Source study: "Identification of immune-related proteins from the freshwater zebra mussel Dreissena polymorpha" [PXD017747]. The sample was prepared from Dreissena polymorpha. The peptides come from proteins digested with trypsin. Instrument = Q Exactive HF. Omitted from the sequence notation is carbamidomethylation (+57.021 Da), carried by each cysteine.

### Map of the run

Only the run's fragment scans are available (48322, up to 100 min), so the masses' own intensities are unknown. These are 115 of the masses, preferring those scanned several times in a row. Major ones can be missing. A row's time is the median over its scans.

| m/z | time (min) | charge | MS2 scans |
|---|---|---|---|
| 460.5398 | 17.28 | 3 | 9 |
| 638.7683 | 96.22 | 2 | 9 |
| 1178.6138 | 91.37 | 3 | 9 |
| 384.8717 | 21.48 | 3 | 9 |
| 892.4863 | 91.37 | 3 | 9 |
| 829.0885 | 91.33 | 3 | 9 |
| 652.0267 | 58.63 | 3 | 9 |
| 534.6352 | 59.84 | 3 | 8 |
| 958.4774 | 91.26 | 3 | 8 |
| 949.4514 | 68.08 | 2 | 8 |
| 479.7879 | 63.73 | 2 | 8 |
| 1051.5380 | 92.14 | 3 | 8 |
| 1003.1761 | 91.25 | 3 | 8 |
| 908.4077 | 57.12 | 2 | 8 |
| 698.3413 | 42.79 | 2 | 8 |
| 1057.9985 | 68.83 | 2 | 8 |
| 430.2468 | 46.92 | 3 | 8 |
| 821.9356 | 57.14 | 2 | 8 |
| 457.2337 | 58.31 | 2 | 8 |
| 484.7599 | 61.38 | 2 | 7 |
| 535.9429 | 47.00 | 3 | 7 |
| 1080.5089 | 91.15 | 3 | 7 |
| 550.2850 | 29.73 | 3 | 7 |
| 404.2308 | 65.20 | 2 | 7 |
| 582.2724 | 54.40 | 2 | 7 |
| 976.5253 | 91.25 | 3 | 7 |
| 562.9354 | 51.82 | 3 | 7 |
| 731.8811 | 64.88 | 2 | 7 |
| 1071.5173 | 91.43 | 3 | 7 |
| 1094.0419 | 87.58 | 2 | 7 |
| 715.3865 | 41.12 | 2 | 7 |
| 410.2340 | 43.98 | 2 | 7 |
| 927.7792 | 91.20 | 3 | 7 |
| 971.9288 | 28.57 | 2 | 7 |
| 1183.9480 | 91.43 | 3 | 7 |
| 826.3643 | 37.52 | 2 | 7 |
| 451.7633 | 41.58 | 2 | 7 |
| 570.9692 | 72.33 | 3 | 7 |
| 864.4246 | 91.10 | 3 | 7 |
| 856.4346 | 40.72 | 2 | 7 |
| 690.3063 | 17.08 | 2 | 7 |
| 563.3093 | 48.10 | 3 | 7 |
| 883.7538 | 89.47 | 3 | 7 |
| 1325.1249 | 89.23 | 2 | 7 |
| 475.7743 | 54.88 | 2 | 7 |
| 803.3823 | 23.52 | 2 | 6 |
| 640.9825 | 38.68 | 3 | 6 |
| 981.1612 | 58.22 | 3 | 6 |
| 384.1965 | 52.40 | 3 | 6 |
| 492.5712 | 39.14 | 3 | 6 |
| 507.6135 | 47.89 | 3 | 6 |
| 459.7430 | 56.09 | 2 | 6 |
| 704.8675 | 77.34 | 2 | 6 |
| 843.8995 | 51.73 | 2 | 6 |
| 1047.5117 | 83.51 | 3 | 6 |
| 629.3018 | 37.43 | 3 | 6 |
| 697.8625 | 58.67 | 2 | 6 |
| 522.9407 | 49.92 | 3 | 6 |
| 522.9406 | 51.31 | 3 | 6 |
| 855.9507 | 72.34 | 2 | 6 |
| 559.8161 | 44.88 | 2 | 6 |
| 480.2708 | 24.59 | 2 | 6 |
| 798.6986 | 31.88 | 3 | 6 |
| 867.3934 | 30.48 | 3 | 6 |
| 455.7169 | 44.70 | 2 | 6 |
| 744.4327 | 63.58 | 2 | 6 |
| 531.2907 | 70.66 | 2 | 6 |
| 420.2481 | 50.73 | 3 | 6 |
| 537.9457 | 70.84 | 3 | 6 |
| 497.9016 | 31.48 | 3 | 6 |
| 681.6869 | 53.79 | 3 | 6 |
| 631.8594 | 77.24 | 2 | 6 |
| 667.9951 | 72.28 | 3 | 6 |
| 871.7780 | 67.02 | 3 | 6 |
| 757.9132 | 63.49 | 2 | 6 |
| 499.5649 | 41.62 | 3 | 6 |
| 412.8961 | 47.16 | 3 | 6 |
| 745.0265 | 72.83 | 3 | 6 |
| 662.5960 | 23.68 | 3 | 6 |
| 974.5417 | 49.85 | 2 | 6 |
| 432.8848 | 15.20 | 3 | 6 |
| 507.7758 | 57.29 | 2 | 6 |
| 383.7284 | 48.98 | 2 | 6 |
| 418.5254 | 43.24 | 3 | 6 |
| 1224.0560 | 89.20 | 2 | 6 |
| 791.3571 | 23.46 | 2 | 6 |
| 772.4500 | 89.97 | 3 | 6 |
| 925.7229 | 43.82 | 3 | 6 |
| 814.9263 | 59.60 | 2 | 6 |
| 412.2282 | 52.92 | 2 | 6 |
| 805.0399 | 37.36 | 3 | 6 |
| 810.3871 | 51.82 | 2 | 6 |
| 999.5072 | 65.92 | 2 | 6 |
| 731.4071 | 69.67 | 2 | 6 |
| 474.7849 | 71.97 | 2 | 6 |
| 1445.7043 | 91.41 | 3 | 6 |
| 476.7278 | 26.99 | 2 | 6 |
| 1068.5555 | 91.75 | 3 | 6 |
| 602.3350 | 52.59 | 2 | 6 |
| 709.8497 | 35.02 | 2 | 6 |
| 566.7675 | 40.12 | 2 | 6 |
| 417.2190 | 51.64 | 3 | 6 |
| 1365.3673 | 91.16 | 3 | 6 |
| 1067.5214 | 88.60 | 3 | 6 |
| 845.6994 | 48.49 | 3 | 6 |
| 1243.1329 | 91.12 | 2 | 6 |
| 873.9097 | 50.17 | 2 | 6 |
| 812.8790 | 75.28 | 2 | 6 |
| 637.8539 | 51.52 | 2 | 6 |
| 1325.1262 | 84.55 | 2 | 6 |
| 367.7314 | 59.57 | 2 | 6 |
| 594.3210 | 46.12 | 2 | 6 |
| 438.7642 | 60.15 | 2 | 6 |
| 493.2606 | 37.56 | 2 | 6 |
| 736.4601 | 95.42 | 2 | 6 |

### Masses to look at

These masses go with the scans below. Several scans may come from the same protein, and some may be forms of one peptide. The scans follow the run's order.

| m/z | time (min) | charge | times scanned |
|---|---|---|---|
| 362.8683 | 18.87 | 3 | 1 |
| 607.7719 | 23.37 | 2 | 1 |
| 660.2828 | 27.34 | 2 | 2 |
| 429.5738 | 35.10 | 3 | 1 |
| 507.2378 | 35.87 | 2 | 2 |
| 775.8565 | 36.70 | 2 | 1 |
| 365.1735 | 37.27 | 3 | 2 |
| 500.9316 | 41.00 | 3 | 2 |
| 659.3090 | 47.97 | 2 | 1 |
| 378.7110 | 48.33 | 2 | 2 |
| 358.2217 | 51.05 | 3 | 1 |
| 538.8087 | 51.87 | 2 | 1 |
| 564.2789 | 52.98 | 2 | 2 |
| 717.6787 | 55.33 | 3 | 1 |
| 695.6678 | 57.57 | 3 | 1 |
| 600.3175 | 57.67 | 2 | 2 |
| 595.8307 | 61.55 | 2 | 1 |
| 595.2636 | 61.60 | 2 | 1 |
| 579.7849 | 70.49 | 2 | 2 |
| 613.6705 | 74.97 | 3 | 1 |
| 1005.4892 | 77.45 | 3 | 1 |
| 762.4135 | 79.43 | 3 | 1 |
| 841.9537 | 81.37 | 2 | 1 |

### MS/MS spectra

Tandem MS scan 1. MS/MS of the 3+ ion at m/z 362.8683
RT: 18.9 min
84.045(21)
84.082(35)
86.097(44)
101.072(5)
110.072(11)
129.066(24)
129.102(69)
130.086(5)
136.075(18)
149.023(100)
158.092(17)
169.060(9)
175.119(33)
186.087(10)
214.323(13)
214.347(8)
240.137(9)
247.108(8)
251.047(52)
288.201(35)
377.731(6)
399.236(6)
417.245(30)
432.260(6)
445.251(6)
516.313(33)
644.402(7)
Peak labels:
175.12 y1
288.20 y2
417.25 y3
516.31 y4
644.40 y5
186.09 b2
399.24 y3-H2O
377.73 y6-H2O 2+
169.06 b2-NH3
158.09 a2
84.05 E-H2O immonium
84.08 K-NH3 immonium
86.10 L/I immonium
101.07 Q immonium
Suggested sequence: GQEQKVELR
Confidence in the match: confident

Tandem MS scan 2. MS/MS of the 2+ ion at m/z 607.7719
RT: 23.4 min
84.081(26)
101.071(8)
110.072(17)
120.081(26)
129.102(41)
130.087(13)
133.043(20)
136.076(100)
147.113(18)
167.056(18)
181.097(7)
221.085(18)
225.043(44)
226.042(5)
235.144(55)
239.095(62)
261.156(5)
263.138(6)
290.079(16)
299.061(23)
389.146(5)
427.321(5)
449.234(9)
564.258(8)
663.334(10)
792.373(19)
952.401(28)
Peak labels:
147.11 y1
261.16 y2
449.23 y4
564.26 y5
663.33 y6
792.37 y7
952.40 y8
263.14 b2
129.10 y1-H2O
130.09 y1-NH3
235.14 a2
290.08 CE internal
389.15 CEV internal
84.08 K-NH3 immonium
133.04 C(cam) immonium
136.08 Y immonium
Suggested sequence: VYCEVDSTNK
Confidence in the match: confident

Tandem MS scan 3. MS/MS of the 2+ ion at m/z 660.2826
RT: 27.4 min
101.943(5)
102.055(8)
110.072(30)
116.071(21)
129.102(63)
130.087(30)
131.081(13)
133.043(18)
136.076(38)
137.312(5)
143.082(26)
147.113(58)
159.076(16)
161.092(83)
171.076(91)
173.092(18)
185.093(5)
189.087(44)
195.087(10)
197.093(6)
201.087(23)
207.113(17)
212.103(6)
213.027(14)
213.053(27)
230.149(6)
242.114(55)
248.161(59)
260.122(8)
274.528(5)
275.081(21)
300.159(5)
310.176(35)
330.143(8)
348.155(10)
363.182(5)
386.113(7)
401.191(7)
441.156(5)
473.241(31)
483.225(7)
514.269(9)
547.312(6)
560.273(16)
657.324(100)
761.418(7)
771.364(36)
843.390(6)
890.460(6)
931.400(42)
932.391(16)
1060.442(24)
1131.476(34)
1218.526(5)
Peak labels:
147.11 y1
310.18 y2
473.24 y3
560.27 y4
657.32 y5
771.36 y6
931.40 y7
1060.44 y8
1131.48 y9
1218.53 y10
189.09 b2
260.12 b3
129.10 y1-H2O
130.09 y1-NH3
171.08 b2-H2O
242.11 b3-H2O
161.09 a2
131.08 SA-CO internal
159.08 SA internal
173.09 AE-CO internal
185.09 PS internal
201.09 AE internal
212.10 NP internal
275.08 CN internal
330.14 PSY-H2O internal
348.16 PSY internal
102.06 E immonium
133.04 C(cam) immonium
136.08 Y immonium
Suggested sequence: TSAECNPSYYK
Confidence in the match: confident

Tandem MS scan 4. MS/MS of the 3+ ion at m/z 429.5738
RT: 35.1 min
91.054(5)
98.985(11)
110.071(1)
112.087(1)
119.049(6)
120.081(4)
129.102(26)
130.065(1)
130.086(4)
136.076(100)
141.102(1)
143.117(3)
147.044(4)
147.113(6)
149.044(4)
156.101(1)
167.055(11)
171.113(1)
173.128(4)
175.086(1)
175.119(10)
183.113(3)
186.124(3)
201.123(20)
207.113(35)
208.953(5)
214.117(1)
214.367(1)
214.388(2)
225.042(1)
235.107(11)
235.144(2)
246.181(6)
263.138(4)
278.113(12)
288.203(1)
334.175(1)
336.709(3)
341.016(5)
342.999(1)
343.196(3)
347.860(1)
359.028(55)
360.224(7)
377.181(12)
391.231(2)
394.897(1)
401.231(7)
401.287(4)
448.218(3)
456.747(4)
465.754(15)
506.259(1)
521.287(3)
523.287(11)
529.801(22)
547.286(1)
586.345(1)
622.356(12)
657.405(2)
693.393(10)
Peak labels:
175.12 y1
288.20 y2
401.29 y3
336.71 y5 2+
401.23 y6 2+
465.75 y7 2+
529.80 y8 2+
586.35 y9 2+
391.23 y9 3+
456.75 y7-H2O 2+
521.29 y8-NH3 2+
201.12 a2
112.09 R-NH3 immonium
Suggested sequence: DLKEERDLIR
Confidence in the match: confident
Apparently also in the isolation window: YAVYNVK, charge 2, m/z 428.73; its peaks: y1 147.11, b2 235.11, y2 246.18, b3 334.18, y3 360.22, y4 523.29, y5 622.36, y6 693.39

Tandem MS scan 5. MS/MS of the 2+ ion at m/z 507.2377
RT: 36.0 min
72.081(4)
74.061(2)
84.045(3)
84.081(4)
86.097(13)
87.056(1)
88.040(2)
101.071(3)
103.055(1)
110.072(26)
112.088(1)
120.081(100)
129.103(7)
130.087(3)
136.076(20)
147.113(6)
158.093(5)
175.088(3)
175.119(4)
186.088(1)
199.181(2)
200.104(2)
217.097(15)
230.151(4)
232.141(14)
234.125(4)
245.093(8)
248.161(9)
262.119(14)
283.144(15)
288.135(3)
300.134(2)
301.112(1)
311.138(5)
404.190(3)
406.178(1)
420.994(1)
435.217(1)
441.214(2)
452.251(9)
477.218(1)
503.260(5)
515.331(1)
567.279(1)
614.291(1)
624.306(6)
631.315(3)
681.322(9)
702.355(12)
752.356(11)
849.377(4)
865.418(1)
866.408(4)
Peak labels:
147.11 y1
248.16 y2
452.25 y4
567.28 y5
624.31 y6
681.32 y7
752.36 y8
866.41 y9
262.12 b2
129.10 y1-H2O
130.09 y1-NH3
230.15 y2-H2O
849.38 y9-NH3
245.09 b2-NH3
234.13 a2
158.09 NA-CO internal
186.09 NA internal
301.11 AGGD internal
74.06 T immonium
84.08 K-NH3 immonium
87.06 N immonium
88.04 D immonium
120.08 F immonium
Suggested sequence: FNAGGDGFTK
Confidence in the match: confident

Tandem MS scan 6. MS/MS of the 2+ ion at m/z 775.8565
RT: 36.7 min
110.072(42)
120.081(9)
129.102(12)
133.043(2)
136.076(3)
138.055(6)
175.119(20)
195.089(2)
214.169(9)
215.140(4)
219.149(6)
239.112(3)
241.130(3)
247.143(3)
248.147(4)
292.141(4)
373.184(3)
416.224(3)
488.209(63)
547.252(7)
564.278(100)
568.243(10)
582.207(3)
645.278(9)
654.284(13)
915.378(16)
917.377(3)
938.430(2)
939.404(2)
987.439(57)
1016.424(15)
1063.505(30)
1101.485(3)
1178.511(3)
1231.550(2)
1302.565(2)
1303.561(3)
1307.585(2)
Peak labels:
175.12 y1
564.28 y4
1063.51 y9
373.18 b3
488.21 b4
987.44 b9
547.25 y4-NH3
241.13 b2-NH3
568.24 b5-NH3
654.28 b6-H2O
136.08 Y immonium
Suggested sequence: TRDDPSSIDPYER
Confidence in the match: fairly confident

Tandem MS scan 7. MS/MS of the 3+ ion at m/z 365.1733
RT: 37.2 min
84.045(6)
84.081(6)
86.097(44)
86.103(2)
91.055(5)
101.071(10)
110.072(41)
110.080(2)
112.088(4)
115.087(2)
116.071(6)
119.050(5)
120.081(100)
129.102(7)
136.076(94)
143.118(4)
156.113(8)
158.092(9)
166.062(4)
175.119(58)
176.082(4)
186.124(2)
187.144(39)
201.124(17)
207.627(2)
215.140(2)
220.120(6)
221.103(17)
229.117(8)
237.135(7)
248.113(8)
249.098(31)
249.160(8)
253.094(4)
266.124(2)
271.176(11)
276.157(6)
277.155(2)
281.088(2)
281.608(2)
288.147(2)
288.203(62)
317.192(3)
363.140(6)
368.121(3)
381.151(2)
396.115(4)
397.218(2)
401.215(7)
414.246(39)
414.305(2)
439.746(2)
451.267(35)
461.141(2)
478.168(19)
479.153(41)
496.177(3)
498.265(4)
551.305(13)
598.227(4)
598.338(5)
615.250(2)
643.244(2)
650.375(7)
Peak labels:
175.12 y1
288.20 y2
451.27 y3
598.34 y4
266.12 b2
381.15 b3
496.18 b4
643.24 b5
158.09 y1-NH3
271.18 y2-NH3
248.11 b2-H2O
249.10 b2-NH3
363.14 b3-H2O
478.17 b4-H2O
479.15 b4-NH3
101.07 a1
615.25 a5
249.16 YL-CO internal
253.09 HD internal
277.16 YL internal
368.12 HDD internal
84.05 Q-NH3 immonium
86.10 L/I immonium
110.07 H immonium
112.09 R-NH3 immonium
120.08 F immonium
136.08 Y immonium
Suggested sequence: QHDDFYLR
Confidence in the match: confident

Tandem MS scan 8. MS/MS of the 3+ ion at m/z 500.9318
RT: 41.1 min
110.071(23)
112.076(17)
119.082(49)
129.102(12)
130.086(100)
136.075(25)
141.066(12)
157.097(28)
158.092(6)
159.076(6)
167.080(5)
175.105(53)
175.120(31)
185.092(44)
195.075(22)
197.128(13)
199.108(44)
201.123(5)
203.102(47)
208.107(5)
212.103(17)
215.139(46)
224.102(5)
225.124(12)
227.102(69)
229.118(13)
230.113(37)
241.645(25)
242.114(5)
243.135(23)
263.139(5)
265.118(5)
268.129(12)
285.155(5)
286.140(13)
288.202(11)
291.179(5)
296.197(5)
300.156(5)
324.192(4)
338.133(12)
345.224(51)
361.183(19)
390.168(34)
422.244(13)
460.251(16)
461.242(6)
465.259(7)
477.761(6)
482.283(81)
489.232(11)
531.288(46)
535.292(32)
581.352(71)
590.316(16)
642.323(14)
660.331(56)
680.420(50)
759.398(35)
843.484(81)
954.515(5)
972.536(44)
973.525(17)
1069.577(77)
Peak labels:
175.12 y1
288.20 y2
345.22 y3
482.28 y4
241.65 y4 2+
581.35 y5
291.18 y5 2+
680.42 y6
843.48 y7
422.24 y7 2+
1069.58 y9
535.29 y9 2+
203.10 b2
158.09 y1-NH3
465.26 y4-NH3
954.52 y8-H2O
477.76 y8-H2O 2+
590.32 y10-H2O 2+
185.09 b2-H2O
286.14 b3-H2O
175.11 a2
199.11 PE-CO internal
212.10 TQ-H2O internal
227.10 PE internal
230.11 TQ internal
263.14 YV internal
390.17 PEY internal
489.23 PEYV internal
110.07 H immonium
136.08 Y immonium
Suggested sequence: TTTQPEYVVHGLR
Confidence in the match: confident

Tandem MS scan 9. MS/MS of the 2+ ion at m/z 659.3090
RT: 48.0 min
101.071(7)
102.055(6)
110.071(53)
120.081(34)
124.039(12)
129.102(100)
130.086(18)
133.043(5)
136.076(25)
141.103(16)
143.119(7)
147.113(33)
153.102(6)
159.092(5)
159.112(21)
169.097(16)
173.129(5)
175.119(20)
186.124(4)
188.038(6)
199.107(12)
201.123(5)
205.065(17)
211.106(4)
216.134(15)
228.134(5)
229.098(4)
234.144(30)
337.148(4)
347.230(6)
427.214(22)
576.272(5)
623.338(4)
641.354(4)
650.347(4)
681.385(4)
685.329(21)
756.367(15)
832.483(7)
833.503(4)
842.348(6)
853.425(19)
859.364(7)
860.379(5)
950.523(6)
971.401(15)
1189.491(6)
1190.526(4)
Peak labels:
147.11 y1
234.14 y2
347.23 y3
623.34 y5
216.13 b2
842.35 b7
971.40 b8
129.10 y1-H2O
130.09 y1-NH3
199.11 b2-NH3
102.06 E immonium
120.08 F immonium
133.04 C(cam) immonium
Suggested sequence: KSDGCFFEISK
Confidence in the match: fairly confident

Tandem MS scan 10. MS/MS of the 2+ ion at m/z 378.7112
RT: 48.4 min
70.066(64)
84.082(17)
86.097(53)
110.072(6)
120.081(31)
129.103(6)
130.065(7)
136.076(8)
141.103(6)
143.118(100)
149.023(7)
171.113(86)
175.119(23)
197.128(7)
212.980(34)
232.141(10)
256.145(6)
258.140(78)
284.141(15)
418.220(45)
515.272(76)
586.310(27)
Peak labels:
175.12 y1
232.14 y2
418.22 y3
515.27 y4
258.14 y4 2+
586.31 y5
171.11 b2
143.12 a2
256.15 PW-CO internal
284.14 PW internal
70.07 P immonium
86.10 L/I immonium
Suggested sequence: GLAPWGR
Confidence in the match: confident

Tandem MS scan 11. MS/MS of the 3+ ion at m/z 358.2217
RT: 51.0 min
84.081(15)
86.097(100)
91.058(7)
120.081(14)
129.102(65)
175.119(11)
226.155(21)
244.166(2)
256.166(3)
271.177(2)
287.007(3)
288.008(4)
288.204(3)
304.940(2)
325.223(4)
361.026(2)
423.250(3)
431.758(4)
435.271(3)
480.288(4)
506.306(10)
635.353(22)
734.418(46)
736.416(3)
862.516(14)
Peak labels:
175.12 y1
288.20 y2
435.27 y3
506.31 y4
635.35 y5
734.42 y6
862.52 y7
431.76 y7 2+
480.29 y8 2+
271.18 y2-NH3
423.25 y7-NH3 2+
226.16 PK internal
325.22 PKV internal
84.08 K-NH3 immonium
86.10 L/I immonium
120.08 F immonium
Suggested sequence: IPKVEAFIR
Confidence in the match: confident

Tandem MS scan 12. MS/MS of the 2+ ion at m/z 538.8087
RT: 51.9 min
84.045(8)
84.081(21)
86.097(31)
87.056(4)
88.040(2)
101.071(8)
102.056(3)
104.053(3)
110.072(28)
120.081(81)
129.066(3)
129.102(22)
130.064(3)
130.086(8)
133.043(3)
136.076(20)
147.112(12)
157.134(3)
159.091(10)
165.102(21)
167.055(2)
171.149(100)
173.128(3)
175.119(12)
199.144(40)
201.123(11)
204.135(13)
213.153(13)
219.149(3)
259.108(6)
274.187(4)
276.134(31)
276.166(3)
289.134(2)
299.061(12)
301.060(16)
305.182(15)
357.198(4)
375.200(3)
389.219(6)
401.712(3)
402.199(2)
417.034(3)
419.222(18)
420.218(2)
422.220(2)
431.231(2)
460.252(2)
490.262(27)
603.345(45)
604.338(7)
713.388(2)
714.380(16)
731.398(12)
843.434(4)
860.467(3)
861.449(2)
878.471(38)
Peak labels:
147.11 y1
204.14 y2
305.18 y3
419.22 y4
490.26 y5
603.35 y6
731.40 y7
878.47 y8
199.14 b2
129.10 y1-H2O
130.09 y1-NH3
402.20 y4-NH3
713.39 y7-H2O
714.38 y7-NH3
357.20 y7-H2O 2+
860.47 y8-H2O
861.45 y8-NH3
431.23 y8-NH3 2+
171.15 a2
276.13 FQ internal
375.20 VFQ internal
389.22 FQL internal
460.25 FQLA internal
84.05 Q-NH3 immonium
84.08 K-NH3 immonium
86.10 L/I immonium
87.06 N immonium
101.07 Q immonium
120.08 F immonium
Suggested sequence: VVFQLANTGK
Confidence in the match: confident

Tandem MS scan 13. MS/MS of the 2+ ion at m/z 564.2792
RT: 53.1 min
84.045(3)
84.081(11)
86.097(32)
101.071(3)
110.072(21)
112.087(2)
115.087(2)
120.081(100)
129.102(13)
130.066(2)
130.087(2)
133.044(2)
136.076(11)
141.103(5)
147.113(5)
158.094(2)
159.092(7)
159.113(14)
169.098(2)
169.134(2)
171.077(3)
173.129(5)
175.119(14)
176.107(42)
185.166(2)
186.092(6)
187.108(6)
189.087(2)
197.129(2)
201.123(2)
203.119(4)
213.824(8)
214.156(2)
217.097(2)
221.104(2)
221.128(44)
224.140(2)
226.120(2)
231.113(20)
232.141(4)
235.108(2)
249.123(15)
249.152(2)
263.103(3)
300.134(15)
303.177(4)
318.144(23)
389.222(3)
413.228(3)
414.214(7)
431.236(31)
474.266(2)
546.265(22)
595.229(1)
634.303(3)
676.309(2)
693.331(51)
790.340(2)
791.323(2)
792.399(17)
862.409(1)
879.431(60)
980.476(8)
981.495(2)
Peak labels:
175.12 y1
232.14 y2
303.18 y3
431.24 y4
546.27 y5
693.33 y6
792.40 y7
879.43 y8
980.48 y9
249.12 b2
158.09 y1-NH3
413.23 y4-H2O
676.31 y6-NH3
862.41 y8-NH3
231.11 b2-H2O
318.14 b3-H2O
221.13 a2
159.11 SV-CO internal
169.10 SV-H2O internal
171.08 TS-H2O internal
187.11 SV internal
189.09 TS internal
235.11 FD-CO internal
263.10 FD internal
84.05 Q-NH3 immonium
101.07 Q immonium
112.09 R-NH3 immonium
120.08 F immonium
Suggested sequence: FTSVFDQAGR
Confidence in the match: confident

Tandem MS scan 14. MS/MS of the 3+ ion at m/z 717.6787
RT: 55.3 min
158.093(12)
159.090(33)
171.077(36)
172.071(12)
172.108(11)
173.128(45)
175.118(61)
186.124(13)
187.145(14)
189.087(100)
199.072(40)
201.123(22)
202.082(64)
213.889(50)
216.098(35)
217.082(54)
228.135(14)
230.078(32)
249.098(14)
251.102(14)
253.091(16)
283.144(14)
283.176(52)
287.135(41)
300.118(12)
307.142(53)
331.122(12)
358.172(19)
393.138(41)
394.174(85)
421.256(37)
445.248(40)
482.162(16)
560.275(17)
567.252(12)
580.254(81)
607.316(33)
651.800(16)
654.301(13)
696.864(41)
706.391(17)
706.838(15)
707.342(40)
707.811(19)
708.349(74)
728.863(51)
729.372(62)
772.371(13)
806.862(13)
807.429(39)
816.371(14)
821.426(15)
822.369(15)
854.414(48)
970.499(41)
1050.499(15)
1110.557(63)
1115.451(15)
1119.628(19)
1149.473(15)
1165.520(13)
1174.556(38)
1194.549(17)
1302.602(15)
Peak labels:
175.12 y1
421.26 y3
607.32 y5
706.39 y6
807.43 y7
970.50 y8
1174.56 y10
728.86 y13 2+
287.14 b3
358.17 b4
158.09 y1-NH3
1110.56 y10-CH4SO
696.86 y13-CH4SO 2+
Suggested sequence: ASQAYSSPGKGM(ox)YTVADFVR
Confidence in the match: confident

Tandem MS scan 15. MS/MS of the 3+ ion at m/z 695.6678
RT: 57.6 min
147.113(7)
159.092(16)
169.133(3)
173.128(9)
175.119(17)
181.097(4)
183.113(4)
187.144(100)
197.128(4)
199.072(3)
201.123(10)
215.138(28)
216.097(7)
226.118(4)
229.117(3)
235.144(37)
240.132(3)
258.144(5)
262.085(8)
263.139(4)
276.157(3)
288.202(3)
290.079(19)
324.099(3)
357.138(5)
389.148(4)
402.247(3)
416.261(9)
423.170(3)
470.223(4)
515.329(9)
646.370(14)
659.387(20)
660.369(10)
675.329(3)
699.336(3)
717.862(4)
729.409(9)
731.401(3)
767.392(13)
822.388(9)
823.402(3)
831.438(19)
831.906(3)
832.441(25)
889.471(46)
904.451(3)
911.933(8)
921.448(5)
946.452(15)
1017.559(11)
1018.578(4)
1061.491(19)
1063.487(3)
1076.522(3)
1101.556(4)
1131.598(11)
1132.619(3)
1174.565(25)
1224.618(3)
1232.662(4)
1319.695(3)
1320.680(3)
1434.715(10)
Compared with scan 2, the neutral mass is about 870.45 Da heavier. The peaks in common include scan 2's b2. Moved by the same mass: scan 2's y1 to 1017.56 (y8 here), y2 to 1131.60 (y9 here), y4 to 1319.70 (y11 here), y5 to 1434.72 (y12 here).
Peak labels:
175.12 y1
416.26 y3
515.33 y4
646.37 y5
832.44 y6
889.47 y7
1017.56 y8
1131.60 y9
1232.66 y10
1319.70 y11
1434.72 y12
717.86 y12 2+
767.39 y13 2+
831.91 y14 2+
911.93 y15 2+
263.14 b2
423.17 b3
823.40 y14-NH3 2+
235.14 a2
389.15 CEV internal
159.09 W immonium
Suggested sequence: VYCEVDSTNKGWMVIQR
Confidence in the match: confident

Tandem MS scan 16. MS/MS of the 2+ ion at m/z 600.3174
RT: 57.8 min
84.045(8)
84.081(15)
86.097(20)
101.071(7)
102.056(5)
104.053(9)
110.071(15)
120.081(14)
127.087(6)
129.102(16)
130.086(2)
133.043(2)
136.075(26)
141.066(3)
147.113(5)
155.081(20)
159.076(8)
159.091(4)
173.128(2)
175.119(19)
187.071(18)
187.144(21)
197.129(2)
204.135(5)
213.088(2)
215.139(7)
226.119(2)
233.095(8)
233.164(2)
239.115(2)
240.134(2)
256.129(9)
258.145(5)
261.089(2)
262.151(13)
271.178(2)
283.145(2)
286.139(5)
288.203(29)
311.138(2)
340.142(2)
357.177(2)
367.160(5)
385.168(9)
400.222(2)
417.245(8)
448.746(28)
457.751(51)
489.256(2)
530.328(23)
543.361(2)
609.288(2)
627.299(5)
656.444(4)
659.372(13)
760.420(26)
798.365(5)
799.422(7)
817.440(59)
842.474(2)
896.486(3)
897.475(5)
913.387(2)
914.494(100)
Peak labels:
175.12 y1
288.20 y2
417.25 y3
530.33 y4
659.37 y5
760.42 y6
817.44 y7
914.49 y8
457.75 y8 2+
187.07 b2
286.14 b3
271.18 y2-NH3
400.22 y3-NH3
896.49 y8-H2O
897.48 y8-NH3
448.75 y8-H2O 2+
159.08 a2
258.15 a3
127.09 PG-CO internal
155.08 PG internal
197.13 VP internal
256.13 PGT internal
385.17 PGTE internal
627.30 PGTEIE internal
84.05 E-H2O immonium
86.10 L/I immonium
102.06 E immonium
Suggested sequence: ADVPGTEIEIR
Confidence in the match: confident

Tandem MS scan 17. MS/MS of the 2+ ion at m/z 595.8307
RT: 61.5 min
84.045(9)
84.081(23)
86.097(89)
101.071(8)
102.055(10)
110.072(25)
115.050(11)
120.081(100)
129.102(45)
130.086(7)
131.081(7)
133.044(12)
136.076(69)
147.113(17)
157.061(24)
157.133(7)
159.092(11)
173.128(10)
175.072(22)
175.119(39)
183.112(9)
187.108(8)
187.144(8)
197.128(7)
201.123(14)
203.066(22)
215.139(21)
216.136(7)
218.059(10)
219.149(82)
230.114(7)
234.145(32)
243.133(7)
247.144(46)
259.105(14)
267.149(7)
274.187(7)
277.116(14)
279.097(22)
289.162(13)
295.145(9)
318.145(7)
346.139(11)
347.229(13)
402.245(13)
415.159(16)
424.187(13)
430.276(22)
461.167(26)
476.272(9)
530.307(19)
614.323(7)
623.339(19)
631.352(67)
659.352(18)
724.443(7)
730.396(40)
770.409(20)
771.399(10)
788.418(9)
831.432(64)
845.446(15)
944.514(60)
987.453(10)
Peak labels:
175.12 y1
430.28 y4
659.35 y6
730.40 y7
831.43 y8
944.51 y9
247.14 b2
219.15 a2
86.10 L/I immonium
120.08 F immonium
Suggested sequence: FVITANDLAAR
Confidence in the match: confident
Apparently also in the isolation window: SDGCFFEISK, charge 2, m/z 595.26; its peaks: y1 147.11, b2 203.07, y2 234.15, y3 347.23, y4 476.27, y5 623.34, y6 770.41

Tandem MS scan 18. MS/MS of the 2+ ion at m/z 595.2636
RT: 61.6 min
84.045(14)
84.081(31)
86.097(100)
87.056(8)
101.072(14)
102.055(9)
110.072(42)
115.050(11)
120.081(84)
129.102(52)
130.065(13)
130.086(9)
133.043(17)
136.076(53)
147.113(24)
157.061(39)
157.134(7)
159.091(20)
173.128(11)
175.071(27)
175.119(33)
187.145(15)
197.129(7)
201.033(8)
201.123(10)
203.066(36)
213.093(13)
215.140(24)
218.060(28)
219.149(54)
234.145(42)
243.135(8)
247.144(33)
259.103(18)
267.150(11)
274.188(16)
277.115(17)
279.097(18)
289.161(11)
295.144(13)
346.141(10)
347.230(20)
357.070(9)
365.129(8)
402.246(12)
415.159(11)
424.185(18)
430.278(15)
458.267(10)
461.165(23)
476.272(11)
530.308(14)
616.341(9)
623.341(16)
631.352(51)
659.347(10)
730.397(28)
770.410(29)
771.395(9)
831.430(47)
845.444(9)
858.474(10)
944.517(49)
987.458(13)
Against scan 9, the neutral mass is about 128.09 Da lighter. Shared peaks include that scan's y1, y2, y3 and y5.
Peak labels:
147.11 y1
234.15 y2
347.23 y3
476.27 y4
623.34 y5
770.41 y6
987.46 y8
203.07 b2
129.10 y1-H2O
130.09 y1-NH3
175.07 a2
365.13 GCF internal
424.19 FFE internal
84.05 E-H2O immonium
84.08 K-NH3 immonium
86.10 L/I immonium
102.06 E immonium
120.08 F immonium
133.04 C(cam) immonium
Suggested sequence: SDGCFFEISK
Confidence in the match: confident
Apparently also in the isolation window: FVITANDLAAR, charge 2, m/z 595.83; its peaks: y1 175.12, b2 247.14, y4 430.28, y6 659.35, y8 831.43, y9 944.52

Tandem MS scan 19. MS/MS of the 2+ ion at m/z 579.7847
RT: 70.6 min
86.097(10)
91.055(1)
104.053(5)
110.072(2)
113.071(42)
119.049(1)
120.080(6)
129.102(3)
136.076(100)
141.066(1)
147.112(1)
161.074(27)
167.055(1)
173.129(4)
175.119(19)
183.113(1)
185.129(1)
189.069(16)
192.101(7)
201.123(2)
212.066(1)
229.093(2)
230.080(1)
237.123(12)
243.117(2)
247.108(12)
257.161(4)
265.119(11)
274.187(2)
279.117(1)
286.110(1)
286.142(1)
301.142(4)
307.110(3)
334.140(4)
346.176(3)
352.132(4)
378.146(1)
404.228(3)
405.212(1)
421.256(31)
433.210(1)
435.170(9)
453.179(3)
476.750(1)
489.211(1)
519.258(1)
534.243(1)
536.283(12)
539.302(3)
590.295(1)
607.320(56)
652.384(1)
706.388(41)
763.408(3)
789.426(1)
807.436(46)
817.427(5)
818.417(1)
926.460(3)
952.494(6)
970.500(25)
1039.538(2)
Relative to scan 14, the neutral mass is about 992.46 Da lighter. Shared peaks include that scan's y1, y3, y5, y6, y7 and y8.
Peak labels:
175.12 y1
274.19 y2
421.26 y3
536.28 y4
607.32 y5
706.39 y6
807.44 y7
970.50 y8
189.07 b2
352.13 b3
453.18 b4
257.16 y2-NH3
519.26 y4-NH3
590.30 y5-NH3
789.43 y7-H2O
952.49 y8-H2O
476.75 y8-H2O 2+
435.17 b4-H2O
534.24 b5-H2O
161.07 a2
173.13 TV-CO internal
183.11 TV-H2O internal
201.12 TV internal
237.12 YT-CO internal
247.11 YT-H2O internal
265.12 YT internal
286.14 VAD internal
334.14 ADF internal
433.21 VADF internal
104.05 M immonium
120.08 F immonium
136.08 Y immonium
Suggested sequence: GMYTVADFVR
Confidence in the match: confident

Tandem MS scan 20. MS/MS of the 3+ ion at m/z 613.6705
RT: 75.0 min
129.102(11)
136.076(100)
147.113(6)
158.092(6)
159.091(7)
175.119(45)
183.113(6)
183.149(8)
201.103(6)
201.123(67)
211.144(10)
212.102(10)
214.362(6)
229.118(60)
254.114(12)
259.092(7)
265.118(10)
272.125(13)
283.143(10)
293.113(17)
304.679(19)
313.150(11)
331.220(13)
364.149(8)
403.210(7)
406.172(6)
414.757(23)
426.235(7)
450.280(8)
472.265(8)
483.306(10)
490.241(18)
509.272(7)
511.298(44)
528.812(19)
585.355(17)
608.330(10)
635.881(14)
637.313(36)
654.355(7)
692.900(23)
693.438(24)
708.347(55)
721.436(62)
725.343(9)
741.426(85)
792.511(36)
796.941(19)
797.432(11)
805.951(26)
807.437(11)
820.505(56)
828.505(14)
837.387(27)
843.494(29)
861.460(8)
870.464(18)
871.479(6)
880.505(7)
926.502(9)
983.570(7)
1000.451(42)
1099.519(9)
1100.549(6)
Peak labels:
175.12 y1
331.22 y2
828.51 y7
414.76 y7 2+
472.27 y8 2+
528.81 y9 2+
585.36 y10 2+
635.88 y11 2+
692.90 y12 2+
741.43 y13 2+
805.95 y14 2+
870.46 y15 2+
229.12 b2
158.09 y1-NH3
926.50 y8-NH3
796.94 y14-H2O 2+
797.43 y14-NH3 2+
861.46 y15-H2O 2+
201.12 a2
313.15 PNT internal
426.24 PNTL internal
Suggested sequence: VEEPNTLIDLALAERR
Confidence in the match: confident

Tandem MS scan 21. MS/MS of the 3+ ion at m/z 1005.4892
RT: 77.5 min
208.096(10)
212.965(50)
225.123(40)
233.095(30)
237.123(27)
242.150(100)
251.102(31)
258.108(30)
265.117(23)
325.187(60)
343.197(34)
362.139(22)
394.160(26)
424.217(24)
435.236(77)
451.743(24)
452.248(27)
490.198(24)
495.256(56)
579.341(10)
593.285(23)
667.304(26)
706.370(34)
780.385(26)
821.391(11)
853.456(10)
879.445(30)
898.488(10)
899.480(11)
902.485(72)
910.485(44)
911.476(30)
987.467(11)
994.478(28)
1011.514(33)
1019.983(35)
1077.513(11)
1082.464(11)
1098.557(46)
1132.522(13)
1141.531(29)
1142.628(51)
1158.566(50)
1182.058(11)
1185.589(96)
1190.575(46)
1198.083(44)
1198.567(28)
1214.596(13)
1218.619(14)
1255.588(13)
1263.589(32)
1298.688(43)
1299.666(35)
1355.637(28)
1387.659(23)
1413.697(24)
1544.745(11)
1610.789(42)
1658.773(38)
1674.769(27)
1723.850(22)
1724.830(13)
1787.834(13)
Peak labels:
435.24 y3
853.46 y7
910.49 y8
1011.51 y9
1098.56 y10
1185.59 y11
1298.69 y12
1413.70 y13
1544.75 y14
1658.77 y15
1190.58 y21 2+
242.15 b2
343.20 b3
821.39 y15-NH3 2+
1019.98 y18-NH3 2+
1182.06 y21-NH3 2+
225.12 b2-NH3
325.19 b3-H2O
394.16 TYE internal
Suggested sequence: LQTYEPLNM(ox)HINMDISSTGGTFLPYR
Confidence in the match: fairly confident
Competing matches: LQTYEPLNMHINM(ox)DISSTGGTFLPYR, doubtful

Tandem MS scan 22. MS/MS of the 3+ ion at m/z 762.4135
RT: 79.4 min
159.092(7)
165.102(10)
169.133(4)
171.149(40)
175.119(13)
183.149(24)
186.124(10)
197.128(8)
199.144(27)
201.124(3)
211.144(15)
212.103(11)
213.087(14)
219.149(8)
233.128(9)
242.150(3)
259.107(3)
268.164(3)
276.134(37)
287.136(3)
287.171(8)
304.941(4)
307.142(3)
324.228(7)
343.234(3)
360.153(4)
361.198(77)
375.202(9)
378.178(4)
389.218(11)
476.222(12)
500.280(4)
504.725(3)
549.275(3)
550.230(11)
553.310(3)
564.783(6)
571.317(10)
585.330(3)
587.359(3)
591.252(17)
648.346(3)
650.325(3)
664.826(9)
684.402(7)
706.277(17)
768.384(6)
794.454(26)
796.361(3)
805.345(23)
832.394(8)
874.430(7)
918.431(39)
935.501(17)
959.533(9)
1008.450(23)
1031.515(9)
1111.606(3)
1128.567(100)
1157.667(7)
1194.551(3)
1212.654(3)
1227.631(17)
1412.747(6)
Peak labels:
175.12 y1
361.20 y2
476.22 y3
591.25 y4
706.28 y5
805.35 y6
918.43 y7
1031.52 y8
1128.57 y9
564.78 y9 2+
1227.63 y10
1412.75 y12
199.14 b2
587.36 b5
1157.67 b11
684.40 b13 2+
171.15 a2
169.13 VP-CO internal
183.15 PI-CO internal
186.12 GK internal
197.13 VP internal
211.14 PI internal
242.15 QL internal
276.13 FQ internal
287.14 ANT internal
287.17 TGK internal
324.23 PIL internal
375.20 VFQ internal
389.22 FQL internal
159.09 W immonium
Suggested sequence: VVFQLANTGKVPILVDDDWR
Confidence in the match: confident

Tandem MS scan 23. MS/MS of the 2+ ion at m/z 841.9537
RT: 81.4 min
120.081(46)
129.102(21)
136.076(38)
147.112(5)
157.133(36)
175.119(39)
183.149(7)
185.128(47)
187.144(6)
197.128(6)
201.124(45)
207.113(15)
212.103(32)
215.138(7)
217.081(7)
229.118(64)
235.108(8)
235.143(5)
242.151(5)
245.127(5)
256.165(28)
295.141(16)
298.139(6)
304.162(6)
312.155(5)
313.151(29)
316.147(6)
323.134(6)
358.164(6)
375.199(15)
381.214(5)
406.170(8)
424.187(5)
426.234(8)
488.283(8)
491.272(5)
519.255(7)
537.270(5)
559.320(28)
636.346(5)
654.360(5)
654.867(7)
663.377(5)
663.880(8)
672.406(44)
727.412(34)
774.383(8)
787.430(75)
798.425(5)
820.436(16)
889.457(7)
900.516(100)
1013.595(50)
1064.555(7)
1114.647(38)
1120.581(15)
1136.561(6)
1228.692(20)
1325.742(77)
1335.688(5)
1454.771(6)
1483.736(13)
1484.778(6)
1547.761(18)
Compared with scan 20, the neutral mass is about 156.10 Da lighter. Recurring here: scan 20's b2 and y1. Shifted by that mass, divided by the ion's charge: that scan's y7 to 672.41 (y6 here), y13 2+ to 663.38 (y12 2+ here).
Peak labels:
175.12 y1
304.16 y2
375.20 y3
488.28 y4
559.32 y5
672.41 y6
787.43 y7
900.52 y8
1013.60 y9
1114.65 y10
1228.69 y11
1325.74 y12
663.38 y12 2+
229.12 b2
358.16 b3
654.87 y12-NH3 2+
201.12 a2
157.13 LA-CO internal
185.13 LA internal
187.14 TL-CO internal
197.13 TL-H2O internal
212.10 PN internal
215.14 TL internal
256.17 ALA internal
295.14 PNT-H2O internal
313.15 PNT internal
426.23 PNTL internal
Suggested sequence: VEEPNTLIDLALAER
Confidence in the match: confident

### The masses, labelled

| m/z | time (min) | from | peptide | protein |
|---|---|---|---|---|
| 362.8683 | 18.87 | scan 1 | GQEQKVELR | beta-N-acetylhexosaminidase (A0A9D4MGY9) |
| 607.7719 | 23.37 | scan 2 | VYCEVDSTNK | Fibrinogen C-terminal domain-containing protein (A0A9D4IXW7) |
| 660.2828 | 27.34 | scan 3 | TSAECNPSYYK | beta-N-acetylhexosaminidase (A0A9D4MGY9) |
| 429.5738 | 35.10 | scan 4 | DLKEERDLIR | Fibrinogen C-terminal domain-containing protein (A0A9D4IXW7) |
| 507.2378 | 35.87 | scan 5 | FNAGGDGFTK | beta-N-acetylhexosaminidase (A0A9D4MGY9) |
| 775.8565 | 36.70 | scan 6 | TRDDPSSIDPYER | beta-N-acetylhexosaminidase (A0A9D4MGY9) |
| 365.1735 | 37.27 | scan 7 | QHDDFYLR | Fibrinogen C-terminal domain-containing protein (A0A9D4IXW7) |
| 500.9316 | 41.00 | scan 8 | TTTQPEYVVHGLR | beta-N-acetylhexosaminidase (A0A9D4MGY9) |
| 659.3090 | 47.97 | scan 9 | KSDGCFFEISK | beta-N-acetylhexosaminidase (A0A9D4MGY9) |
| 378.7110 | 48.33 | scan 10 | GLAPWGR | beta-N-acetylhexosaminidase (A0A9D4MGY9) |
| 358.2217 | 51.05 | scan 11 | IPKVEAFIR | beta-N-acetylhexosaminidase (A0A9D4MGY9) |
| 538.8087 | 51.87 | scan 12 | VVFQLANTGK | beta-N-acetylhexosaminidase (A0A9D4MGY9) |
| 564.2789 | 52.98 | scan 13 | FTSVFDQAGR | beta-N-acetylhexosaminidase (A0A9D4MGY9) |
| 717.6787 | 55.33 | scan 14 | ASQAYSSPGKGM(ox)YTVADFVR | beta-N-acetylhexosaminidase (A0A9D4MGY9) |
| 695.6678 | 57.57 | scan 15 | VYCEVDSTNKGWMVIQR | Fibrinogen C-terminal domain-containing protein (A0A9D4IXW7) |
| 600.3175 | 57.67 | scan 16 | ADVPGTEIEIR | beta-N-acetylhexosaminidase (A0A9D4MGY9) |
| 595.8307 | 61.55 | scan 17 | FVITANDLAAR | beta-N-acetylhexosaminidase (A0A9D4MGY9) |
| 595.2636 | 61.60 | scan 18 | SDGCFFEISK | beta-N-acetylhexosaminidase (A0A9D4MGY9) |
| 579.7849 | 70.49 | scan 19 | GMYTVADFVR | beta-N-acetylhexosaminidase (A0A9D4MGY9) |
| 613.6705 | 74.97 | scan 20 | VEEPNTLIDLALAERR | beta-N-acetylhexosaminidase (A0A9D4MGY9) |
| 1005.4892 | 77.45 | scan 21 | LQTYEPLNM(ox)HINMDISSTGGTFLPYR (site uncertain) | beta-N-acetylhexosaminidase (A0A9D4MGY9) |
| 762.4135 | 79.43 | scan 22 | VVFQLANTGKVPILVDDDWR | beta-N-acetylhexosaminidase (A0A9D4MGY9) |
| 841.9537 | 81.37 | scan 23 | VEEPNTLIDLALAER | beta-N-acetylhexosaminidase (A0A9D4MGY9) |

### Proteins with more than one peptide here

- Scans 1, 3, 5, 6, 8, 9, 10, 11, 12, 13, 14, 16, 17, 18, 19, 20, 21, 22 and 23: 19 peptides of beta-N-acetylhexosaminidase (DPMN_001001, A0A9D4MGY9). These scans cover residues 60-79, 89-101, 104-114, 152-162, 183-195, 298-307, 417-447, 551-560, 679-685, 733-758, 819-834, 866-874, 891-901 and 937-945 of its 995 residues.
- Scans 2, 4, 7 and 15: 4 peptides of Fibrinogen C-terminal domain-containing protein (DPMN_145830, A0A9D4IXW7). These scans cover residues 37-46, 115-122 and 299-315 of its 485 residues.